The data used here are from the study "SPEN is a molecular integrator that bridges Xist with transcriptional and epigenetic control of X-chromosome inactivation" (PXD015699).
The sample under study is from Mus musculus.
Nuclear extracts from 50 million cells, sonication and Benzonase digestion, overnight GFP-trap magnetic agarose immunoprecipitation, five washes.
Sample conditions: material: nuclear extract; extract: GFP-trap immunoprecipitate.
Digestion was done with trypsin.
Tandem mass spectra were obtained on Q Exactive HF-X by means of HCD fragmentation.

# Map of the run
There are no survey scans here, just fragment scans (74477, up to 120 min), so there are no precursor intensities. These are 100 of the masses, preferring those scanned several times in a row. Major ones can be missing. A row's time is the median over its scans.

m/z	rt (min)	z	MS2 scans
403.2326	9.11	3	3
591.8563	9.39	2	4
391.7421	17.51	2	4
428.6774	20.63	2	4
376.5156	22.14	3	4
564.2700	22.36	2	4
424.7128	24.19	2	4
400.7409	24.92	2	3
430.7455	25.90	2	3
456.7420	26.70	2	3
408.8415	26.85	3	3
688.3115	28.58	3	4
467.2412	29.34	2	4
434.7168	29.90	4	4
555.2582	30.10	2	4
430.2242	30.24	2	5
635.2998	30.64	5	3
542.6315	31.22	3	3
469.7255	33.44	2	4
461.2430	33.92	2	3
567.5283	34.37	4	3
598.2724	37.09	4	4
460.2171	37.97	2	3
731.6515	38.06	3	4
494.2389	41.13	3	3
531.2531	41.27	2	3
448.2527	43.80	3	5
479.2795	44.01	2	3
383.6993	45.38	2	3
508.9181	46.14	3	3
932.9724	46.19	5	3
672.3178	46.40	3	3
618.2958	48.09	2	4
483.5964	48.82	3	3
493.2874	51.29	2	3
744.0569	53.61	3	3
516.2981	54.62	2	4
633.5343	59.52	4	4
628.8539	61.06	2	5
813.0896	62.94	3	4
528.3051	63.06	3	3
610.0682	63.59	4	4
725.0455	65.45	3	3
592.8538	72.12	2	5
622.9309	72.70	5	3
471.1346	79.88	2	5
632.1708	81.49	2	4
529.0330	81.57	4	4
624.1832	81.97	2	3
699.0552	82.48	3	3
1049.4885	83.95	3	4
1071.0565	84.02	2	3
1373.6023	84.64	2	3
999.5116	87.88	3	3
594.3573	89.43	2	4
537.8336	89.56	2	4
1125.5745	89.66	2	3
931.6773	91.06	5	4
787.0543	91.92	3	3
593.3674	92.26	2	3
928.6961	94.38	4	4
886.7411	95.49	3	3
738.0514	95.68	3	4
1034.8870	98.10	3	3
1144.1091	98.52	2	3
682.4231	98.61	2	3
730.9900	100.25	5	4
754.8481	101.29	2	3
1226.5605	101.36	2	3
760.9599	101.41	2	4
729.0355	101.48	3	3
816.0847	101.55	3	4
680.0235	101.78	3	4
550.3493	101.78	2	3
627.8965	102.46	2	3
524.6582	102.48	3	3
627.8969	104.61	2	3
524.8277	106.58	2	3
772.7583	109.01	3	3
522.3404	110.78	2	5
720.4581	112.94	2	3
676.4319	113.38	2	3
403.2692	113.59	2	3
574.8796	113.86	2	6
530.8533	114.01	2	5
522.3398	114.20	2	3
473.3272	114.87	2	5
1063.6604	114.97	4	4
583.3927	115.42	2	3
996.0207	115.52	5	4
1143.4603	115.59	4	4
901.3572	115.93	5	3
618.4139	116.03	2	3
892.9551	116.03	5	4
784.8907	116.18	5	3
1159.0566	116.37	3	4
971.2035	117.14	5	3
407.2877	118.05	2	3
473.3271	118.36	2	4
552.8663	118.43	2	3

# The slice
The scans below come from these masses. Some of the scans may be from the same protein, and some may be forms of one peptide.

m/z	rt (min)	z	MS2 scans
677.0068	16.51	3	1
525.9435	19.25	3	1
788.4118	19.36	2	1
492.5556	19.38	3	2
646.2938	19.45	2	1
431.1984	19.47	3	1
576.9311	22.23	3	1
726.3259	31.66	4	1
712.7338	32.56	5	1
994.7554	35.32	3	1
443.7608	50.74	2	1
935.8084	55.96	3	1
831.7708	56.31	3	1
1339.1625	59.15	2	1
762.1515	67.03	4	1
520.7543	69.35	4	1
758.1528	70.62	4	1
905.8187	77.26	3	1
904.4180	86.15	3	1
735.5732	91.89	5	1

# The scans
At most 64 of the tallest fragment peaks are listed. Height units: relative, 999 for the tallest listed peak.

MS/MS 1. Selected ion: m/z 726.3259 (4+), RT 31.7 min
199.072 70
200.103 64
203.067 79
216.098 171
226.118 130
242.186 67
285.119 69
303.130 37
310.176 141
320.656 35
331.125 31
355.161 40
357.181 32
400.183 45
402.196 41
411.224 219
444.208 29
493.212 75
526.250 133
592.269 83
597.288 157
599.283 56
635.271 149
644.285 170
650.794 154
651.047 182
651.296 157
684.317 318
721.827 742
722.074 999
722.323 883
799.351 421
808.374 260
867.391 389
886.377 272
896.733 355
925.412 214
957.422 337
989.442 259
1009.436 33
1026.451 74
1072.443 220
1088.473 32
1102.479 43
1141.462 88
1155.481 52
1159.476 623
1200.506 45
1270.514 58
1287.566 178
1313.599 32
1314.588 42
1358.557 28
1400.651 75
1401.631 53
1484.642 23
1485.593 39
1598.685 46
Identified fragments: 310.176 y2 +YK; 411.224 y3 +T; 526.250 y4 +D; 597.288 y5 +A; 684.317 y6 +S; 799.351 y7 +D; 886.377 y8 +S; 957.422 y9 +A; 1072.443 y10 +D; 1159.476 y11 +S; 1400.651 y13 +LK; 867.391 y23^3+; 650.794 y23^4+; 925.412 y25^3+ +SS; 216.098 b2 +QS; 303.130 b3 +S; 400.183 b4 +P; 808.374 b14^2+; 1141.462 y11-H2O; 199.072 b2-NH3; 285.119 b3-H2O; 1026.451 b9-NH3; 1155.481 b10-NH3; 1270.514 b11-NH3; 635.271 b11-H2O^2+; 1484.642 b13-H2O; 1485.593 b13-NH3; 1598.685 b14-NH3; 721.827 p-H2O^4+; 722.074 p-NH3^4+; 203.067 internal DS; 226.118 internal PQ; 242.186 internal LK; 331.125 internal DSQ; 355.161 internal PQE; 402.196 internal KSDA; 444.208 internal DSQL; 651.047 y23^4+ 13C; 651.296 y23^4+ 13C2; 722.323 p-NH3^4+ 13C
Peptide call: QSSPQERETEDSQLKSDASDSADTYK
Confidence: 99%

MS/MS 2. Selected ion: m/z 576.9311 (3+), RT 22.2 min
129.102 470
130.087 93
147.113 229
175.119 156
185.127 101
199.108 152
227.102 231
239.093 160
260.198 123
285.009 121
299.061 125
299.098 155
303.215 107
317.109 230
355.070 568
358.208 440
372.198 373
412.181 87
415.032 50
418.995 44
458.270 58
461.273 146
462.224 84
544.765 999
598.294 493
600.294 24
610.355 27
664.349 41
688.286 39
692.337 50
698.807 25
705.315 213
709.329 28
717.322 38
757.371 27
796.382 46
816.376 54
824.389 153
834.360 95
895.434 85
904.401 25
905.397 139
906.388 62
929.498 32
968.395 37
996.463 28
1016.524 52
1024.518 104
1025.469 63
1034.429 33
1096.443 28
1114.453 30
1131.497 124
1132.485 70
Identified fragments: 462.224 y4; 705.315 y6 +NE; 834.360 y7 +E; 905.397 y8 +A; 1034.429 y9 +E; 1131.497 y10 +P; 372.198 b3 +RSQ; 598.294 b5 +PE; 824.389 b7 +PE; 895.434 b8 +A; 688.286 y6-NH3; 1114.453 y10-NH3
Peptide call: RSQPEPEAENEDRTA
Confidence: 99%

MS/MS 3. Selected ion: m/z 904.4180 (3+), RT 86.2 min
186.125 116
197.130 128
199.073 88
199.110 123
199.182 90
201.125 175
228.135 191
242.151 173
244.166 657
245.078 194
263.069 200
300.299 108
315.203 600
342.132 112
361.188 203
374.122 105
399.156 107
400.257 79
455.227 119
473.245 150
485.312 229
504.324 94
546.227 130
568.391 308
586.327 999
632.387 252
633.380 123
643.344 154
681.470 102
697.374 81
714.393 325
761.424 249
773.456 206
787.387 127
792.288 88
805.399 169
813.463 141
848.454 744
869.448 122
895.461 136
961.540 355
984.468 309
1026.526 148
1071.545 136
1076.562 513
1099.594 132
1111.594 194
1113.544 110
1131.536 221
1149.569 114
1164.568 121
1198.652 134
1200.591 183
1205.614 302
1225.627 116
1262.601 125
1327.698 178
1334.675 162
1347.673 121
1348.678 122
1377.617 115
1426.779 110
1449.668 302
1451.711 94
Identified fragments: 244.166 y2 +PK; 315.203 y3 +A; 485.312 y5 +GI; 632.387 y6 +F; 761.424 y7 +E; 848.454 y8 +S; 961.540 y9 +L; 1076.562 y10 +D; 1205.614 y11 +E; 1334.675 y12 +E; 1449.668 y13 +D; 473.245 b5; 586.327 b6 +L; 643.344 b7 +G; 869.448 b9 +PE; 984.468 b10 +D; 1131.536 b11 +F; 1262.601 b12 +M; 1377.617 b13 +D; 455.227 b5-H2O; 1113.544 b11-H2O; 201.125 internal LS; 242.151 internal ALG; 245.078 internal ED; 342.132 internal PED; 374.122 internal DEE; 399.156 internal GPED; 400.257 internal KSAL
Peptide call: ADKSALGPEDFMDEEDLSEFGIAPK
Confidence: 99%

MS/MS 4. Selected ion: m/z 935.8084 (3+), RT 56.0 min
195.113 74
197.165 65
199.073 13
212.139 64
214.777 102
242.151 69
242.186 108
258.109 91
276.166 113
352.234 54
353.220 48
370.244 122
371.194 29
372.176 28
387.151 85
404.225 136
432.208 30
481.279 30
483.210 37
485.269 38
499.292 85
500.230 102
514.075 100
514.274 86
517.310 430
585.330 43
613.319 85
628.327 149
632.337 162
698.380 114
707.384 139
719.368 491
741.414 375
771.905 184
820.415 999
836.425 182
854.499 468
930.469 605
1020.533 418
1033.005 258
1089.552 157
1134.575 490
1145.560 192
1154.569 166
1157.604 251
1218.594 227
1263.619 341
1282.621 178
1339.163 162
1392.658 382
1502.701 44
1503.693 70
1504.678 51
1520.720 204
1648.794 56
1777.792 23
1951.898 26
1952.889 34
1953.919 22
Identified fragments: 276.166 y2 +TR; 404.225 y3 +Q; 517.310 y4 +L; 632.337 y5 +D; 719.368 y6 +S; 820.415 y7 +T; 1020.533 y9 +SL; 1134.575 y10 +N; 1263.619 y11 +E; 1392.658 y12 +E; 1520.720 y13 +Q; 1033.005 y18^2+; 1089.552 y19^2+ +I; 1218.594 y21^2+ +EE; 1282.621 y22^2+ +Q; 1339.163 y23^2+ +L; 242.186 b2 +KL; 370.244 b3 +Q; 499.292 b4 +E; 628.327 b5 +E; 741.414 b6 +I; 854.499 b7 +I; 1157.604 b10 +SSE; 707.384 b12^2+ +KQ; 771.905 b13^2+ +E; 836.425 b14^2+ +E; 1502.701 y13-H2O; 1503.693 y13-NH3; 1145.560 y20-NH3^2+; 352.234 b3-H2O; 353.220 b3-NH3; 481.279 b4-H2O; 698.380 b12-H2O^2+; 242.151 internal LQ; 258.109 internal QE; 371.194 internal LQE; 372.176 internal EEI; 387.151 internal QEE; 432.208 internal SSEK
Peptide call: KLQEEIISSEKQEENSLTSDLQTR
Confidence: 99%

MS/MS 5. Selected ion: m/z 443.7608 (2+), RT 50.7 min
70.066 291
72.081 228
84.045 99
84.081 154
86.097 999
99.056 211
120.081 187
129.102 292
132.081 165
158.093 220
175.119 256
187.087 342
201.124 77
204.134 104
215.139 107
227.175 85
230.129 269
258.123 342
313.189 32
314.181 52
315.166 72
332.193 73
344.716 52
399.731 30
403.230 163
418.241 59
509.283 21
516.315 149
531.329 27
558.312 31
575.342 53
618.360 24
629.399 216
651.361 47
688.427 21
Identified fragments: 204.134 y2 +GK; 332.193 y3 +Q; 403.230 y4 +A; 516.315 y5 +L; 629.399 y6 +L; 258.123 b2 +AW; 129.102 y1-H2O; 314.181 y3-H2O; 315.166 y3-NH3; 399.731 y7-NH3^2+; 230.129 a2; 227.175 internal LL; 313.189 internal LAQ; 84.045 immonium Q-NH3; 84.081 immonium K-NH3; 86.097 immonium L/I
Peptide call: AWLLAQGK
Confidence: 99%

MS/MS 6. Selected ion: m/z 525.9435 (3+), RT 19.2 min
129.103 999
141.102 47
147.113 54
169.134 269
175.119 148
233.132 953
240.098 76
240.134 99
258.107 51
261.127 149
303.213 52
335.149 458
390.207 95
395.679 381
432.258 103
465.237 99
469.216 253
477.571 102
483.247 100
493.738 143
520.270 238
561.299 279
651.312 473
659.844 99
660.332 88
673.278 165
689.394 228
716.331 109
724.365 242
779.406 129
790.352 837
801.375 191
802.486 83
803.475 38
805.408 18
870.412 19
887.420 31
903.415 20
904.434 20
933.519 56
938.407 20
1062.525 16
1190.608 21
Identified fragments: 147.113 y1 +K; 303.213 y2 +R; 432.258 y3 +E; 561.299 y4 +E; 689.394 y5 +K; 802.486 y6 +L; 933.519 y7 +M; 659.844 y10^2+ +QEQ; 724.365 y11^2+ +E; 483.247 y11^3+; 129.103 y1-H2O; 240.134 b2-H2O; 520.270 p-NH3^3+
Peptide call: KEQEQMLKEERK
Confidence: 99%

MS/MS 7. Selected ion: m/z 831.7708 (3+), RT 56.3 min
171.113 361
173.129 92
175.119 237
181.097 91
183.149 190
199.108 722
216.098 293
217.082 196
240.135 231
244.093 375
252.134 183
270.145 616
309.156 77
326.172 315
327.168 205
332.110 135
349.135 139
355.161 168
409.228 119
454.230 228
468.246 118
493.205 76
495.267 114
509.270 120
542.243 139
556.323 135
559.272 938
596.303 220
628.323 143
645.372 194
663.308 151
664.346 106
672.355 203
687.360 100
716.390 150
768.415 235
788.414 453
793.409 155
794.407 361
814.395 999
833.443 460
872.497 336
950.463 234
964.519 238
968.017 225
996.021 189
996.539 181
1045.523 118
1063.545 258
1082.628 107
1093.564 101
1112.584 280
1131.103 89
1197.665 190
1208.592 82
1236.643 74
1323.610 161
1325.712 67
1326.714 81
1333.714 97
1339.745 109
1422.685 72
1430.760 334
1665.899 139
Identified fragments: 349.135 y3 +DQS; 559.272 y5 +PL; 672.355 y6 +L; 1236.643 y11; 1333.714 y12 +P; 1430.760 y13 +P; 1112.584 y21^2+; 199.108 b2 +TP; 270.145 b3 +A; 509.270 b6 +PAA; 596.303 b7 +S; 950.463 b10 +PEQ; 1063.545 b11 +L; 968.017 b19^2+; 216.098 y2-H2O; 217.082 y2-NH3; 332.110 y3-NH3; 542.243 y5-NH3; 181.097 b2-H2O; 252.134 b3-H2O; 1045.523 b11-H2O; 171.113 a2; 240.135 internal APA; 244.093 internal DQ; 326.172 internal PLD; 327.168 internal PAAS; 355.161 internal PEQ; 454.230 internal PLDQ; 468.246 internal PEQL
Peptide call: TPAPAASPEQLPPHKTPTLPLDQS
Confidence: 90%

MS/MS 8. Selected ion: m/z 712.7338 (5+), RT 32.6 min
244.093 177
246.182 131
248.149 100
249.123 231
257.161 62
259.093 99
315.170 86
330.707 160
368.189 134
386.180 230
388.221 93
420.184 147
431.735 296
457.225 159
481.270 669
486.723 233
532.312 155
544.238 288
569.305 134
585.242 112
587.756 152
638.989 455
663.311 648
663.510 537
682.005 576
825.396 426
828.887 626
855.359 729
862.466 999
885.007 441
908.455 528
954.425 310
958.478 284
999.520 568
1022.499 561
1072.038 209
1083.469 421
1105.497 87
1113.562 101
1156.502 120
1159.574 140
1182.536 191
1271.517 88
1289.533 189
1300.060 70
Identified fragments: 246.182 y2 +VK; 532.312 y5 +QSA; 330.707 y6^2+ +K; 388.221 y7^2+ +D; 862.466 y8 +S; 431.735 y8^2+; 481.270 y9^2+ +V; 908.455 y16^2+; 638.989 y17^3+ +V; 1022.499 y18^2+ +E; 682.005 y18^3+; 1072.038 y19^2+ +V; 249.123 b2 +FT; 386.180 b3 +H; 457.225 b4 +A; 486.723 b8^2+; 544.238 b9^2+ +D; 587.756 b10^2+ +S; 1289.533 b11 +D; 1300.060 b22^2+; 1105.497 b29^3+; 825.396 b7-H2O; 954.425 b8-H2O; 1156.502 b10-H2O; 1271.517 b11-H2O; 244.093 internal DQ; 257.161 internal KQ; 259.093 internal EE
Peptide call: FTHAKEEEDSDQVEVPRDQENDVSDKQSAVK
Confidence: 99%

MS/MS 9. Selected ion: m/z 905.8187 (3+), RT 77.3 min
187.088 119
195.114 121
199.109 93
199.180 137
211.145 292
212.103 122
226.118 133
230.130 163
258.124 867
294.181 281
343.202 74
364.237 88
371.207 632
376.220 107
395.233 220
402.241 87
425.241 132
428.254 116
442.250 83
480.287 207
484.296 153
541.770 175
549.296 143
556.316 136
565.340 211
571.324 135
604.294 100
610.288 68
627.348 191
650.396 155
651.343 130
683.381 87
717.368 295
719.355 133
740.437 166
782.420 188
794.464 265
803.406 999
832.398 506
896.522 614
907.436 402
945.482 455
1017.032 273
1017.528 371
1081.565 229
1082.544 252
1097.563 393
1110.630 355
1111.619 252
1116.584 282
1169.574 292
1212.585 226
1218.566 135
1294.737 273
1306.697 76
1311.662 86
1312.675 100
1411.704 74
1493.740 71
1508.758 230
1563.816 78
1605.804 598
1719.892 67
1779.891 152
Identified fragments: 604.294 y5; 717.368 y6 +L; 832.398 y7 +D; 945.482 y8 +L; 1082.544 y9 +H; 541.770 y9^2+; 1169.574 y10 +S; 1411.704 y12 +EL; 1508.758 y13 +P; 1605.804 y14 +P; 803.406 y14^2+; 1017.032 y18^2+; 1116.584 y20^2+ +AQ; 782.420 y21^3+ +L; 258.124 b2 +AW; 371.207 b3 +L; 484.296 b4 +L; 683.381 b6 +AQ; 1110.630 b10; 230.130 a2; 195.114 internal PP; 211.145 internal LP; 1017.528 y18^2+ 13C
Peptide call: AWLLAQGKELPPELSHLDLNSPMR
Confidence: 99%
Likely co-fragmented peptide: LIHTLDDRTQLWASEPGTPPVPTSLPSQNPILK [z=4] - 364.237 b3; 896.522 y8; 1294.737 y12; 1779.891 b15

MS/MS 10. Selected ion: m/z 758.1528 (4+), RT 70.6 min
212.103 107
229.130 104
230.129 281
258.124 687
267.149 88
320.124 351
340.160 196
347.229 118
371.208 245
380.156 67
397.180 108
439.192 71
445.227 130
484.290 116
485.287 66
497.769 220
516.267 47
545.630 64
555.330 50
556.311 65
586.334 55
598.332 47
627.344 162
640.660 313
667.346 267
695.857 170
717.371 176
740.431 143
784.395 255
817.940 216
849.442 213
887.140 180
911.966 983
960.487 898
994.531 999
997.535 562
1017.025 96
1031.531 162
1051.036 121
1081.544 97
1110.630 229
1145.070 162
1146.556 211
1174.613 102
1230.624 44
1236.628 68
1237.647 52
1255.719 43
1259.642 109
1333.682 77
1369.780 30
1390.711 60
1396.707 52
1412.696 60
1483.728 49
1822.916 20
Relative to scan 9, this peptide measures about 314.15 Da heavier. Shared peaks include scan 9's b2, b3, b4 and b10. Shifted by that mass: that scan's b6 to 997.535 (b9 here), y6 to 1031.531 (y9 here), y7 to 1146.556 (y10 here), y8 to 1259.642 (y11 here), y9 to 1396.707 (y12 here).
Identified fragments: 717.371 y6; 1031.531 y9 +LNS; 516.267 y9^2+; 1146.556 y10 +D; 1259.642 y11 +L; 1396.707 y12 +H; 1483.728 y13 +S; 1822.916 y16 +PEL; 911.966 y16^2+; 960.487 y17^2+ +P; 640.660 y17^3+; 1017.025 y18^2+ +L; 1081.544 y19^2+ +E; 849.442 y23^3+; 887.140 y24^3+ +L; 258.124 b2 +AW; 371.208 b3 +L; 484.290 b4 +L; 555.330 b5 +A; 997.535 b9; 1110.630 b10 +L; 230.129 a2
Peptide call: AWLLAQGKELPPELSHLDLNSPMREGK
Confidence: 99%

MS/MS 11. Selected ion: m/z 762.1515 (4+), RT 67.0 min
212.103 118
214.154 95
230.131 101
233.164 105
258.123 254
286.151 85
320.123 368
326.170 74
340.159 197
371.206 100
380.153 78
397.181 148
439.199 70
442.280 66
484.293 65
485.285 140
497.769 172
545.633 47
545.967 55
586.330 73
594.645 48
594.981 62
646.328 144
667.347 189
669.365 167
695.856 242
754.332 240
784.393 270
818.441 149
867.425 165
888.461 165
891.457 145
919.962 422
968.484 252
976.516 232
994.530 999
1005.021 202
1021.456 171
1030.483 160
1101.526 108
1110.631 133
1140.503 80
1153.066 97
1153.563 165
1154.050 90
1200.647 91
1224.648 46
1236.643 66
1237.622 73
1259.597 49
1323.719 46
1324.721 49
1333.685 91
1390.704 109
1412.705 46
Compared with scan 10, the neutral mass is about 15.99 Da heavier. The peaks in common include that scan's b2, b3, b4 and b10. Moved by the same mass, divided by the ion's charge: scan 10's y12 to 1412.705, y16^2+ to 919.962, y17^2+ to 968.484.
Identified fragments: 1412.705 y12; 919.962 y16^2+; 968.484 y17^2+ +P; 258.123 b2 +AW; 371.206 b3 +L; 484.293 b4 +L; 1110.631 b10; 669.365 y6-CH4SO; 1237.622 y22-NH3^2+; 230.131 a2
Peptide call: AWLLAQGKELPPELSHLDLNSPM(+15.99)REGK
Confidence: 60%
Not ruled out: none of these, 40%

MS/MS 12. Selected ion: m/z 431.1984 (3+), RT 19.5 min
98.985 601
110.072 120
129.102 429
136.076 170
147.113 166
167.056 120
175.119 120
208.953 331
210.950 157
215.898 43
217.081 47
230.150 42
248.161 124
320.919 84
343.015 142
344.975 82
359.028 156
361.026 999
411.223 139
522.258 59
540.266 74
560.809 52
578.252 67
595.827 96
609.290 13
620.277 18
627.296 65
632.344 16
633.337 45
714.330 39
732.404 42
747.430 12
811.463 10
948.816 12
Identified fragments: 147.113 y1 +K; 248.161 y2 +T; 411.223 y3 +Y; 540.266 y4 +E; 627.296 y5 +S; 714.330 y6 +S; 578.252 b5; 129.102 y1-H2O; 230.150 y2-H2O; 522.258 y4-H2O; 609.290 y5-H2O; 136.076 immonium Y
Peptide call: KYNGDSSEYTK
Confidence: 99%

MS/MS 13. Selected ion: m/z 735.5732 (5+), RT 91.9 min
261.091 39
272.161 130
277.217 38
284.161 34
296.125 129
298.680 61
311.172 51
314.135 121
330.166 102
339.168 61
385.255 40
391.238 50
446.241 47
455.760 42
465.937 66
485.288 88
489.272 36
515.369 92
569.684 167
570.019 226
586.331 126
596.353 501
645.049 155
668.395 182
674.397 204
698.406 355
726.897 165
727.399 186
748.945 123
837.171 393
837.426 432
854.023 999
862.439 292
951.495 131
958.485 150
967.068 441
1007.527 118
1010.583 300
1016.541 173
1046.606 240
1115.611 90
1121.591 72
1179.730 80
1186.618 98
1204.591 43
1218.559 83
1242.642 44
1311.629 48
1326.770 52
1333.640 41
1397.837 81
Identified fragments: 385.255 y3 +PLR; 596.353 y5 +PN; 298.680 y5^2+; 391.238 y7^2+ +GK; 455.760 y8^2+ +E; 1007.527 y16^2+; 1121.591 y18^2+ +DI; 1242.642 y20^2+ +LE; 330.166 b3 +DIT
Peptide call: DITPQTFHSYLEDIINYRWELEEGKPNPLR
Confidence: 90%
Likely co-fragmented peptide: LASPEPLVAFSHLVLDKLVR [z=3] - 272.161 b3; 515.369 y4; 1179.730 y10; 1397.837 y12

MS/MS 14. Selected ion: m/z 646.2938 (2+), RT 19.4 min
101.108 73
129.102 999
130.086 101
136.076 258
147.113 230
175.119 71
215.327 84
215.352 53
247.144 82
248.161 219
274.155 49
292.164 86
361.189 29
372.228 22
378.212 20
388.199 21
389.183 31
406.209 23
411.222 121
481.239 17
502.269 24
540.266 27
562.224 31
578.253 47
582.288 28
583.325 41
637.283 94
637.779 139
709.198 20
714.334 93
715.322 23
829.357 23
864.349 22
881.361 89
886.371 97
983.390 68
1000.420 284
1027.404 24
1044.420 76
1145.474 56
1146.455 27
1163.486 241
The same neutral mass as scan 12, at another charge and at about the same time. Recurring here: that scan's b5, y1, y2, y3, y4 and y6.
Identified fragments: 147.113 y1 +K; 248.161 y2 +T; 411.222 y3 +Y; 540.266 y4 +E; 714.334 y6 +SS; 829.357 y7 +D; 886.371 y8 +G; 1000.420 y9 +N; 1163.486 y10 +Y; 292.164 b2 +KY; 406.209 b3 +N; 578.253 b5 +GD; 881.361 b8 +SSE; 1044.420 b9 +Y; 1145.474 b10 +T; 129.102 y1-H2O; 130.086 y1-NH3; 983.390 y9-NH3; 1146.455 y10-NH3; 274.155 b2-H2O; 388.199 b3-H2O; 389.183 b3-NH3; 864.349 b8-NH3; 1027.404 b9-NH3; 101.108 a1; 378.212 a3; 637.283 p-H2O^2+; 637.779 p-NH3^2+; 136.076 immonium Y
Peptide call: KYNGDSSEYTK
Confidence: 99%

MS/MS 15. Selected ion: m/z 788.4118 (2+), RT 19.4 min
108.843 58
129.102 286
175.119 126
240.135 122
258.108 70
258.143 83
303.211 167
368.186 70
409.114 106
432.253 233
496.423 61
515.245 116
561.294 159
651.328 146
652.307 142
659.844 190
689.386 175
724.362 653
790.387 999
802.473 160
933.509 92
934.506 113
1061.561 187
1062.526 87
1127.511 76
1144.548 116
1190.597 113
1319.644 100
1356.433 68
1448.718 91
The same neutral mass as scan 6, at another charge and at about the same time. Shared peaks include scan 6's y2, y3, y4, y5, y6, y7, y10^2+ and y11^2+.
Identified fragments: 303.211 y2 +RK; 432.253 y3 +E; 561.294 y4 +E; 689.386 y5 +K; 802.473 y6 +L; 933.509 y7 +M; 1061.561 y8 +Q; 1190.597 y9 +E; 659.844 y10^2+ +Q; 724.362 y11^2+ +E; 258.143 b2 +KE; 515.245 b4 +QE; 1144.548 b9; 129.102 y1-H2O; 651.328 y10-NH3^2+; 240.135 b2-H2O; 368.186 b3-H2O; 1127.511 b9-NH3; 258.108 internal EQ
Peptide call: KEQEQMLKEERK
Confidence: 99%

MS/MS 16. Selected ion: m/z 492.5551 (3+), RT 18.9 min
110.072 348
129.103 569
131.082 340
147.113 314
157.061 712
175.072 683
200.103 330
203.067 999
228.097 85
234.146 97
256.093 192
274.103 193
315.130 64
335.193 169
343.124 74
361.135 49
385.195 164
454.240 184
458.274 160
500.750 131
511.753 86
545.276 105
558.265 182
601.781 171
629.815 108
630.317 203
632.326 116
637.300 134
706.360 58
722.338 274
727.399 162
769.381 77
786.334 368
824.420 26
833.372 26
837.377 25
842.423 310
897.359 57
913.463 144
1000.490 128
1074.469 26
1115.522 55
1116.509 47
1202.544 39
Identified fragments: 147.113 y1 +K; 234.146 y2 +S; 335.193 y3 +T; 727.399 y6 +TYK; 842.423 y7 +D; 913.463 y8 +A; 1000.490 y9 +S; 500.750 y9^2+; 1115.522 y10 +D; 558.265 y10^2+; 1202.544 y11 +S; 601.781 y11^2+; 637.300 y12^2+ +A; 203.067 b2 +SD; 274.103 b3 +A; 361.135 b4 +S; 129.103 y1-H2O; 824.420 y7-H2O; 256.093 b3-H2O; 343.124 b4-H2O; 175.072 a2
Peptide call: SDASDSADTYKTSK
Confidence: 99%

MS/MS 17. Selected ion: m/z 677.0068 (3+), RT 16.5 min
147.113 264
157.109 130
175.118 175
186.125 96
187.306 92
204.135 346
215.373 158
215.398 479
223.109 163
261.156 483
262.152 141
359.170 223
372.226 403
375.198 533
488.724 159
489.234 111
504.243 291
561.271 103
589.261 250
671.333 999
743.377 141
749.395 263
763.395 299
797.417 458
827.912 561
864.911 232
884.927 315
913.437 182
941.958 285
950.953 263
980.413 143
Identified fragments: 147.113 y1 +K; 204.135 y2 +G; 261.156 y3 +G; 375.198 y4 +N; 504.243 y5 +E; 797.417 y8 +PPV; 359.170 b3 +SRD; 589.261 b5 +TE; 488.724 b9^2+; 763.395 b14^2+; 827.912 b15^2+ +E; 884.927 b16^2+ +N; 913.437 b17^2+ +G; 941.958 b18^2+ +G; 186.125 y2-H2O; 671.333 p-NH3^3+
Peptide call: SRDTEGSSRKQPPVENGGK
Confidence: 99%

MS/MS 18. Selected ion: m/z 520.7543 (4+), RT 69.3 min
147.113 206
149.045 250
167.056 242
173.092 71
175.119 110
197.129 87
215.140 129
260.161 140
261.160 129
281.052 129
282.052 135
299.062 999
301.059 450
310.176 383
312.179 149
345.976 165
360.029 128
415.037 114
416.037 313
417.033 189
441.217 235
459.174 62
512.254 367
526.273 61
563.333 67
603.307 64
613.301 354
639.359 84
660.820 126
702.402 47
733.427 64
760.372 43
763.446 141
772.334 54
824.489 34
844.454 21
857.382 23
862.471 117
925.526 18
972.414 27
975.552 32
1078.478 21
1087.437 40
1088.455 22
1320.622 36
Identified fragments: 147.113 y1 +K; 310.176 y2 +Y; 441.217 y3 +M; 512.254 y4 +A; 613.301 y5 +T; 760.372 y6 +F; 733.427 b6; 862.471 b7 +E; 975.552 b8 +L; 603.307 b10^2+ +DD; 1320.622 b11 +D; 660.820 b11^2+; 857.382 y7-H2O; 972.414 y8-H2O; 1087.437 y9-H2O; 844.454 b7-H2O; 459.174 internal LDDD
Peptide call: KTKDLFELDDDFTAMYK
Confidence: 99%

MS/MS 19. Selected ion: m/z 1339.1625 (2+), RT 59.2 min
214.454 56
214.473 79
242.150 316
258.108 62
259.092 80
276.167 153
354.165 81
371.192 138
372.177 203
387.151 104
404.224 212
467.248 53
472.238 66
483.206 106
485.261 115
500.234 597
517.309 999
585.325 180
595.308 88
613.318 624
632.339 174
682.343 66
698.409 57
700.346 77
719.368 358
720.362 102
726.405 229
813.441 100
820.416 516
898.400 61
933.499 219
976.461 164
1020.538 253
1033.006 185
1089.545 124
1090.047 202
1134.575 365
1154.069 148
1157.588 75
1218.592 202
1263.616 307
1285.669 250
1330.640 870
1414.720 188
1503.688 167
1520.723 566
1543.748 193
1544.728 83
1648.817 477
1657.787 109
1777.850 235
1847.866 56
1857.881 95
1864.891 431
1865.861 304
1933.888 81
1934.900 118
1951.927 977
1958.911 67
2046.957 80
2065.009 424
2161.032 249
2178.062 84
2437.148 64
Relative to scan 4, this peptide measures about 128.09 Da lighter. Shared peaks include that scan's y7, y9, y10, y11, y13, y18^2+, y19^2+ and y21^2+. Moved by the same mass: scan 4's b3 to 242.150 (b2 here), b4 to 371.192 (b3 here), b5 to 500.234 (b4 here), b6 to 613.318 (b5 here), b7 to 726.405 (b6 here).
Identified fragments: 276.167 y2 +TR; 404.224 y3 +Q; 517.309 y4 +L; 632.339 y5 +D; 719.368 y6 +S; 820.416 y7 +T; 933.499 y8 +L; 1020.538 y9 +S; 1134.575 y10 +N; 1263.616 y11 +E; 1520.723 y13 +QE; 1648.817 y14 +K; 1777.850 y15 +E; 1864.891 y16 +S; 1951.927 y17 +S; 976.461 y17^2+; 2065.009 y18 +I; 1033.006 y18^2+; 2178.062 y19 +I; 1089.545 y19^2+; 1154.069 y20^2+ +E; 1218.592 y21^2+ +E; 242.150 b2 +LQ; 371.192 b3 +E; 500.234 b4 +E; 613.318 b5 +I; 726.405 b6 +I; 813.441 b7 +S; 1285.669 b11; 1414.720 b12 +E; 1543.748 b13 +E; 1657.787 b14 +N; 1857.881 b16 +SL; 2161.032 b19 +TSD; 1503.688 y13-NH3; 1847.866 y16-NH3; 1933.888 y17-H2O; 1934.900 y17-NH3; 354.165 b3-NH3; 483.206 b4-NH3; 595.308 b5-H2O; 472.238 a4; 585.325 a5; 698.409 a6; 1330.640 p-NH3^2+; 258.108 internal QE; 259.092 internal EE; 372.177 internal EEI; 387.151 internal QEE; 485.261 internal EEII; 1090.047 y19^2+ 13C
Peptide call: LQEEIISSEKQEENSLTSDLQTR
Confidence: 99%

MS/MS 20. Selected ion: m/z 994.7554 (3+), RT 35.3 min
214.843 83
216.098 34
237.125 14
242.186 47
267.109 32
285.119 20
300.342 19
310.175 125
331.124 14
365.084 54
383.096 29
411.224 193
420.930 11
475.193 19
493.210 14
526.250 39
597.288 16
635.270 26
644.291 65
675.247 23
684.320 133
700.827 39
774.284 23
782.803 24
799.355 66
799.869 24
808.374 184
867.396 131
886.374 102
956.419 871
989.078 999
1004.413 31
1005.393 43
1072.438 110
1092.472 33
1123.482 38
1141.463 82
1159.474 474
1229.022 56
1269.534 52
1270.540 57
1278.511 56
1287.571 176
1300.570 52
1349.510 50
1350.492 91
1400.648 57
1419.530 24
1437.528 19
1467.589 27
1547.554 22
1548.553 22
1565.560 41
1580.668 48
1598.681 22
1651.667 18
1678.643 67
Compared with scan 1, the neutral mass is about 79.97 Da heavier. Shared peaks include that scan's y5, y6, y7, y8, y10, y11, y13 and y23^3+. Shifted by that mass: scan 1's b3 to 383.096.
Identified fragments: 310.175 y2 +YK; 411.224 y3 +T; 526.250 y4 +D; 597.288 y5 +A; 684.320 y6 +S; 799.355 y7 +D; 886.374 y8 +S; 1072.438 y10 +DA; 1159.474 y11 +S; 1287.571 y12 +K; 644.291 y12^2+; 1400.648 y13 +L; 700.827 y13^2+; 808.374 y15^2+ +SQ; 1300.570 y23^2+; 867.396 y23^3+; 216.098 b2 +QS; 383.096 b3 +S(+79.97); 1141.463 y11-H2O; 1270.540 y12-NH3; 799.869 y15-NH3^2+; 285.119 b3-H3PO4; 365.084 b3-H2O; 1269.534 b11-H3PO4; 1349.510 b11-H2O; 1350.492 b11-NH3; 635.270 b11-H3PO4^2+; 675.247 b11-H2O^2+; 1437.528 b12-NH3; 1565.560 b13-NH3; 782.803 b13-H2O^2+; 1678.643 b14-NH3; 1004.413 b17-H2O^2+; 989.078 p-NH3^3+; 242.186 internal LK; 331.124 internal DSQ
Peptide call: QSS(+79.97)PQERETEDSQLKSDASDSADTYK
Confidence: 98%

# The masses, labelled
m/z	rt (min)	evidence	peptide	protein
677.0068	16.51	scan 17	SRDTEGSSRKQPPVENGGK	Cecr2
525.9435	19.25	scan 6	KEQEQMLKEERK	Cecr2
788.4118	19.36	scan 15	KEQEQMLKEERK	Cecr2
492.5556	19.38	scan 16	SDASDSADTYKTSK	Cecr2
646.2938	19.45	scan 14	KYNGDSSEYTK	Cecr2
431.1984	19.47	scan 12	KYNGDSSEYTK	Cecr2
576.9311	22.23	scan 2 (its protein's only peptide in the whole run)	RSQPEPEAENEDRTA	Rpp25 (rests on one peptide)
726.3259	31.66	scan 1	QSSPQERETEDSQLKSDASDSADTYK	Cecr2
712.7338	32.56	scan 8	FTHAKEEEDSDQVEVPRDQENDVSDKQSAVK	Gpatch1
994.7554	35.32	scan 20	QSS(+79.97)PQERETEDSQLKSDASDSADTYK	Cecr2
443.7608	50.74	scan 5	AWLLAQGK	Cecr2
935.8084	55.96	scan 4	KLQEEIISSEKQEENSLTSDLQTR	Cecr2
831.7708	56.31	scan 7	TPAPAASPEQLPPHKTPTLPLDQS	Cecr2
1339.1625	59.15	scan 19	LQEEIISSEKQEENSLTSDLQTR	Cecr2
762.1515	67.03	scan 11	AWLLAQGKELPPELSHLDLNSPM(+15.99)REGK (uncertain)	Cecr2, if the peptide is right
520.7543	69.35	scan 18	KTKDLFELDDDFTAMYK	Cecr2
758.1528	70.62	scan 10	AWLLAQGKELPPELSHLDLNSPMREGK	Cecr2
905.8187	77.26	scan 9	AWLLAQGKELPPELSHLDLNSPMR	Cecr2
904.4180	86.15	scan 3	ADKSALGPEDFMDEEDLSEFGIAPK	Gpatch1
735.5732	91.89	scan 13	DITPQTFHSYLEDIINYRWELEEGKPNPLR	Cecr2

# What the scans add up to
- Scans 1, 4, 5, 6, 7, 9, 10, 12, 13, 14, 15, 16, 17, 18, 19 and 20: 13 peptides of Chromatin remodeling regulator CECR2 (Cecr2, E9Q2Z1). These scans cover residues 72-101, 209-232, 347-358, 382-425, 492-502, 557-575, 981-1009 and 1430-1453 of its 1453 residues. Scan 11 may belong here too.
- Scans 3 and 8: 2 peptides of G patch domain-containing protein 1 (Gpatch1, Q9DBM1). These scans cover residues 84-108 and 569-599 of its 930 residues.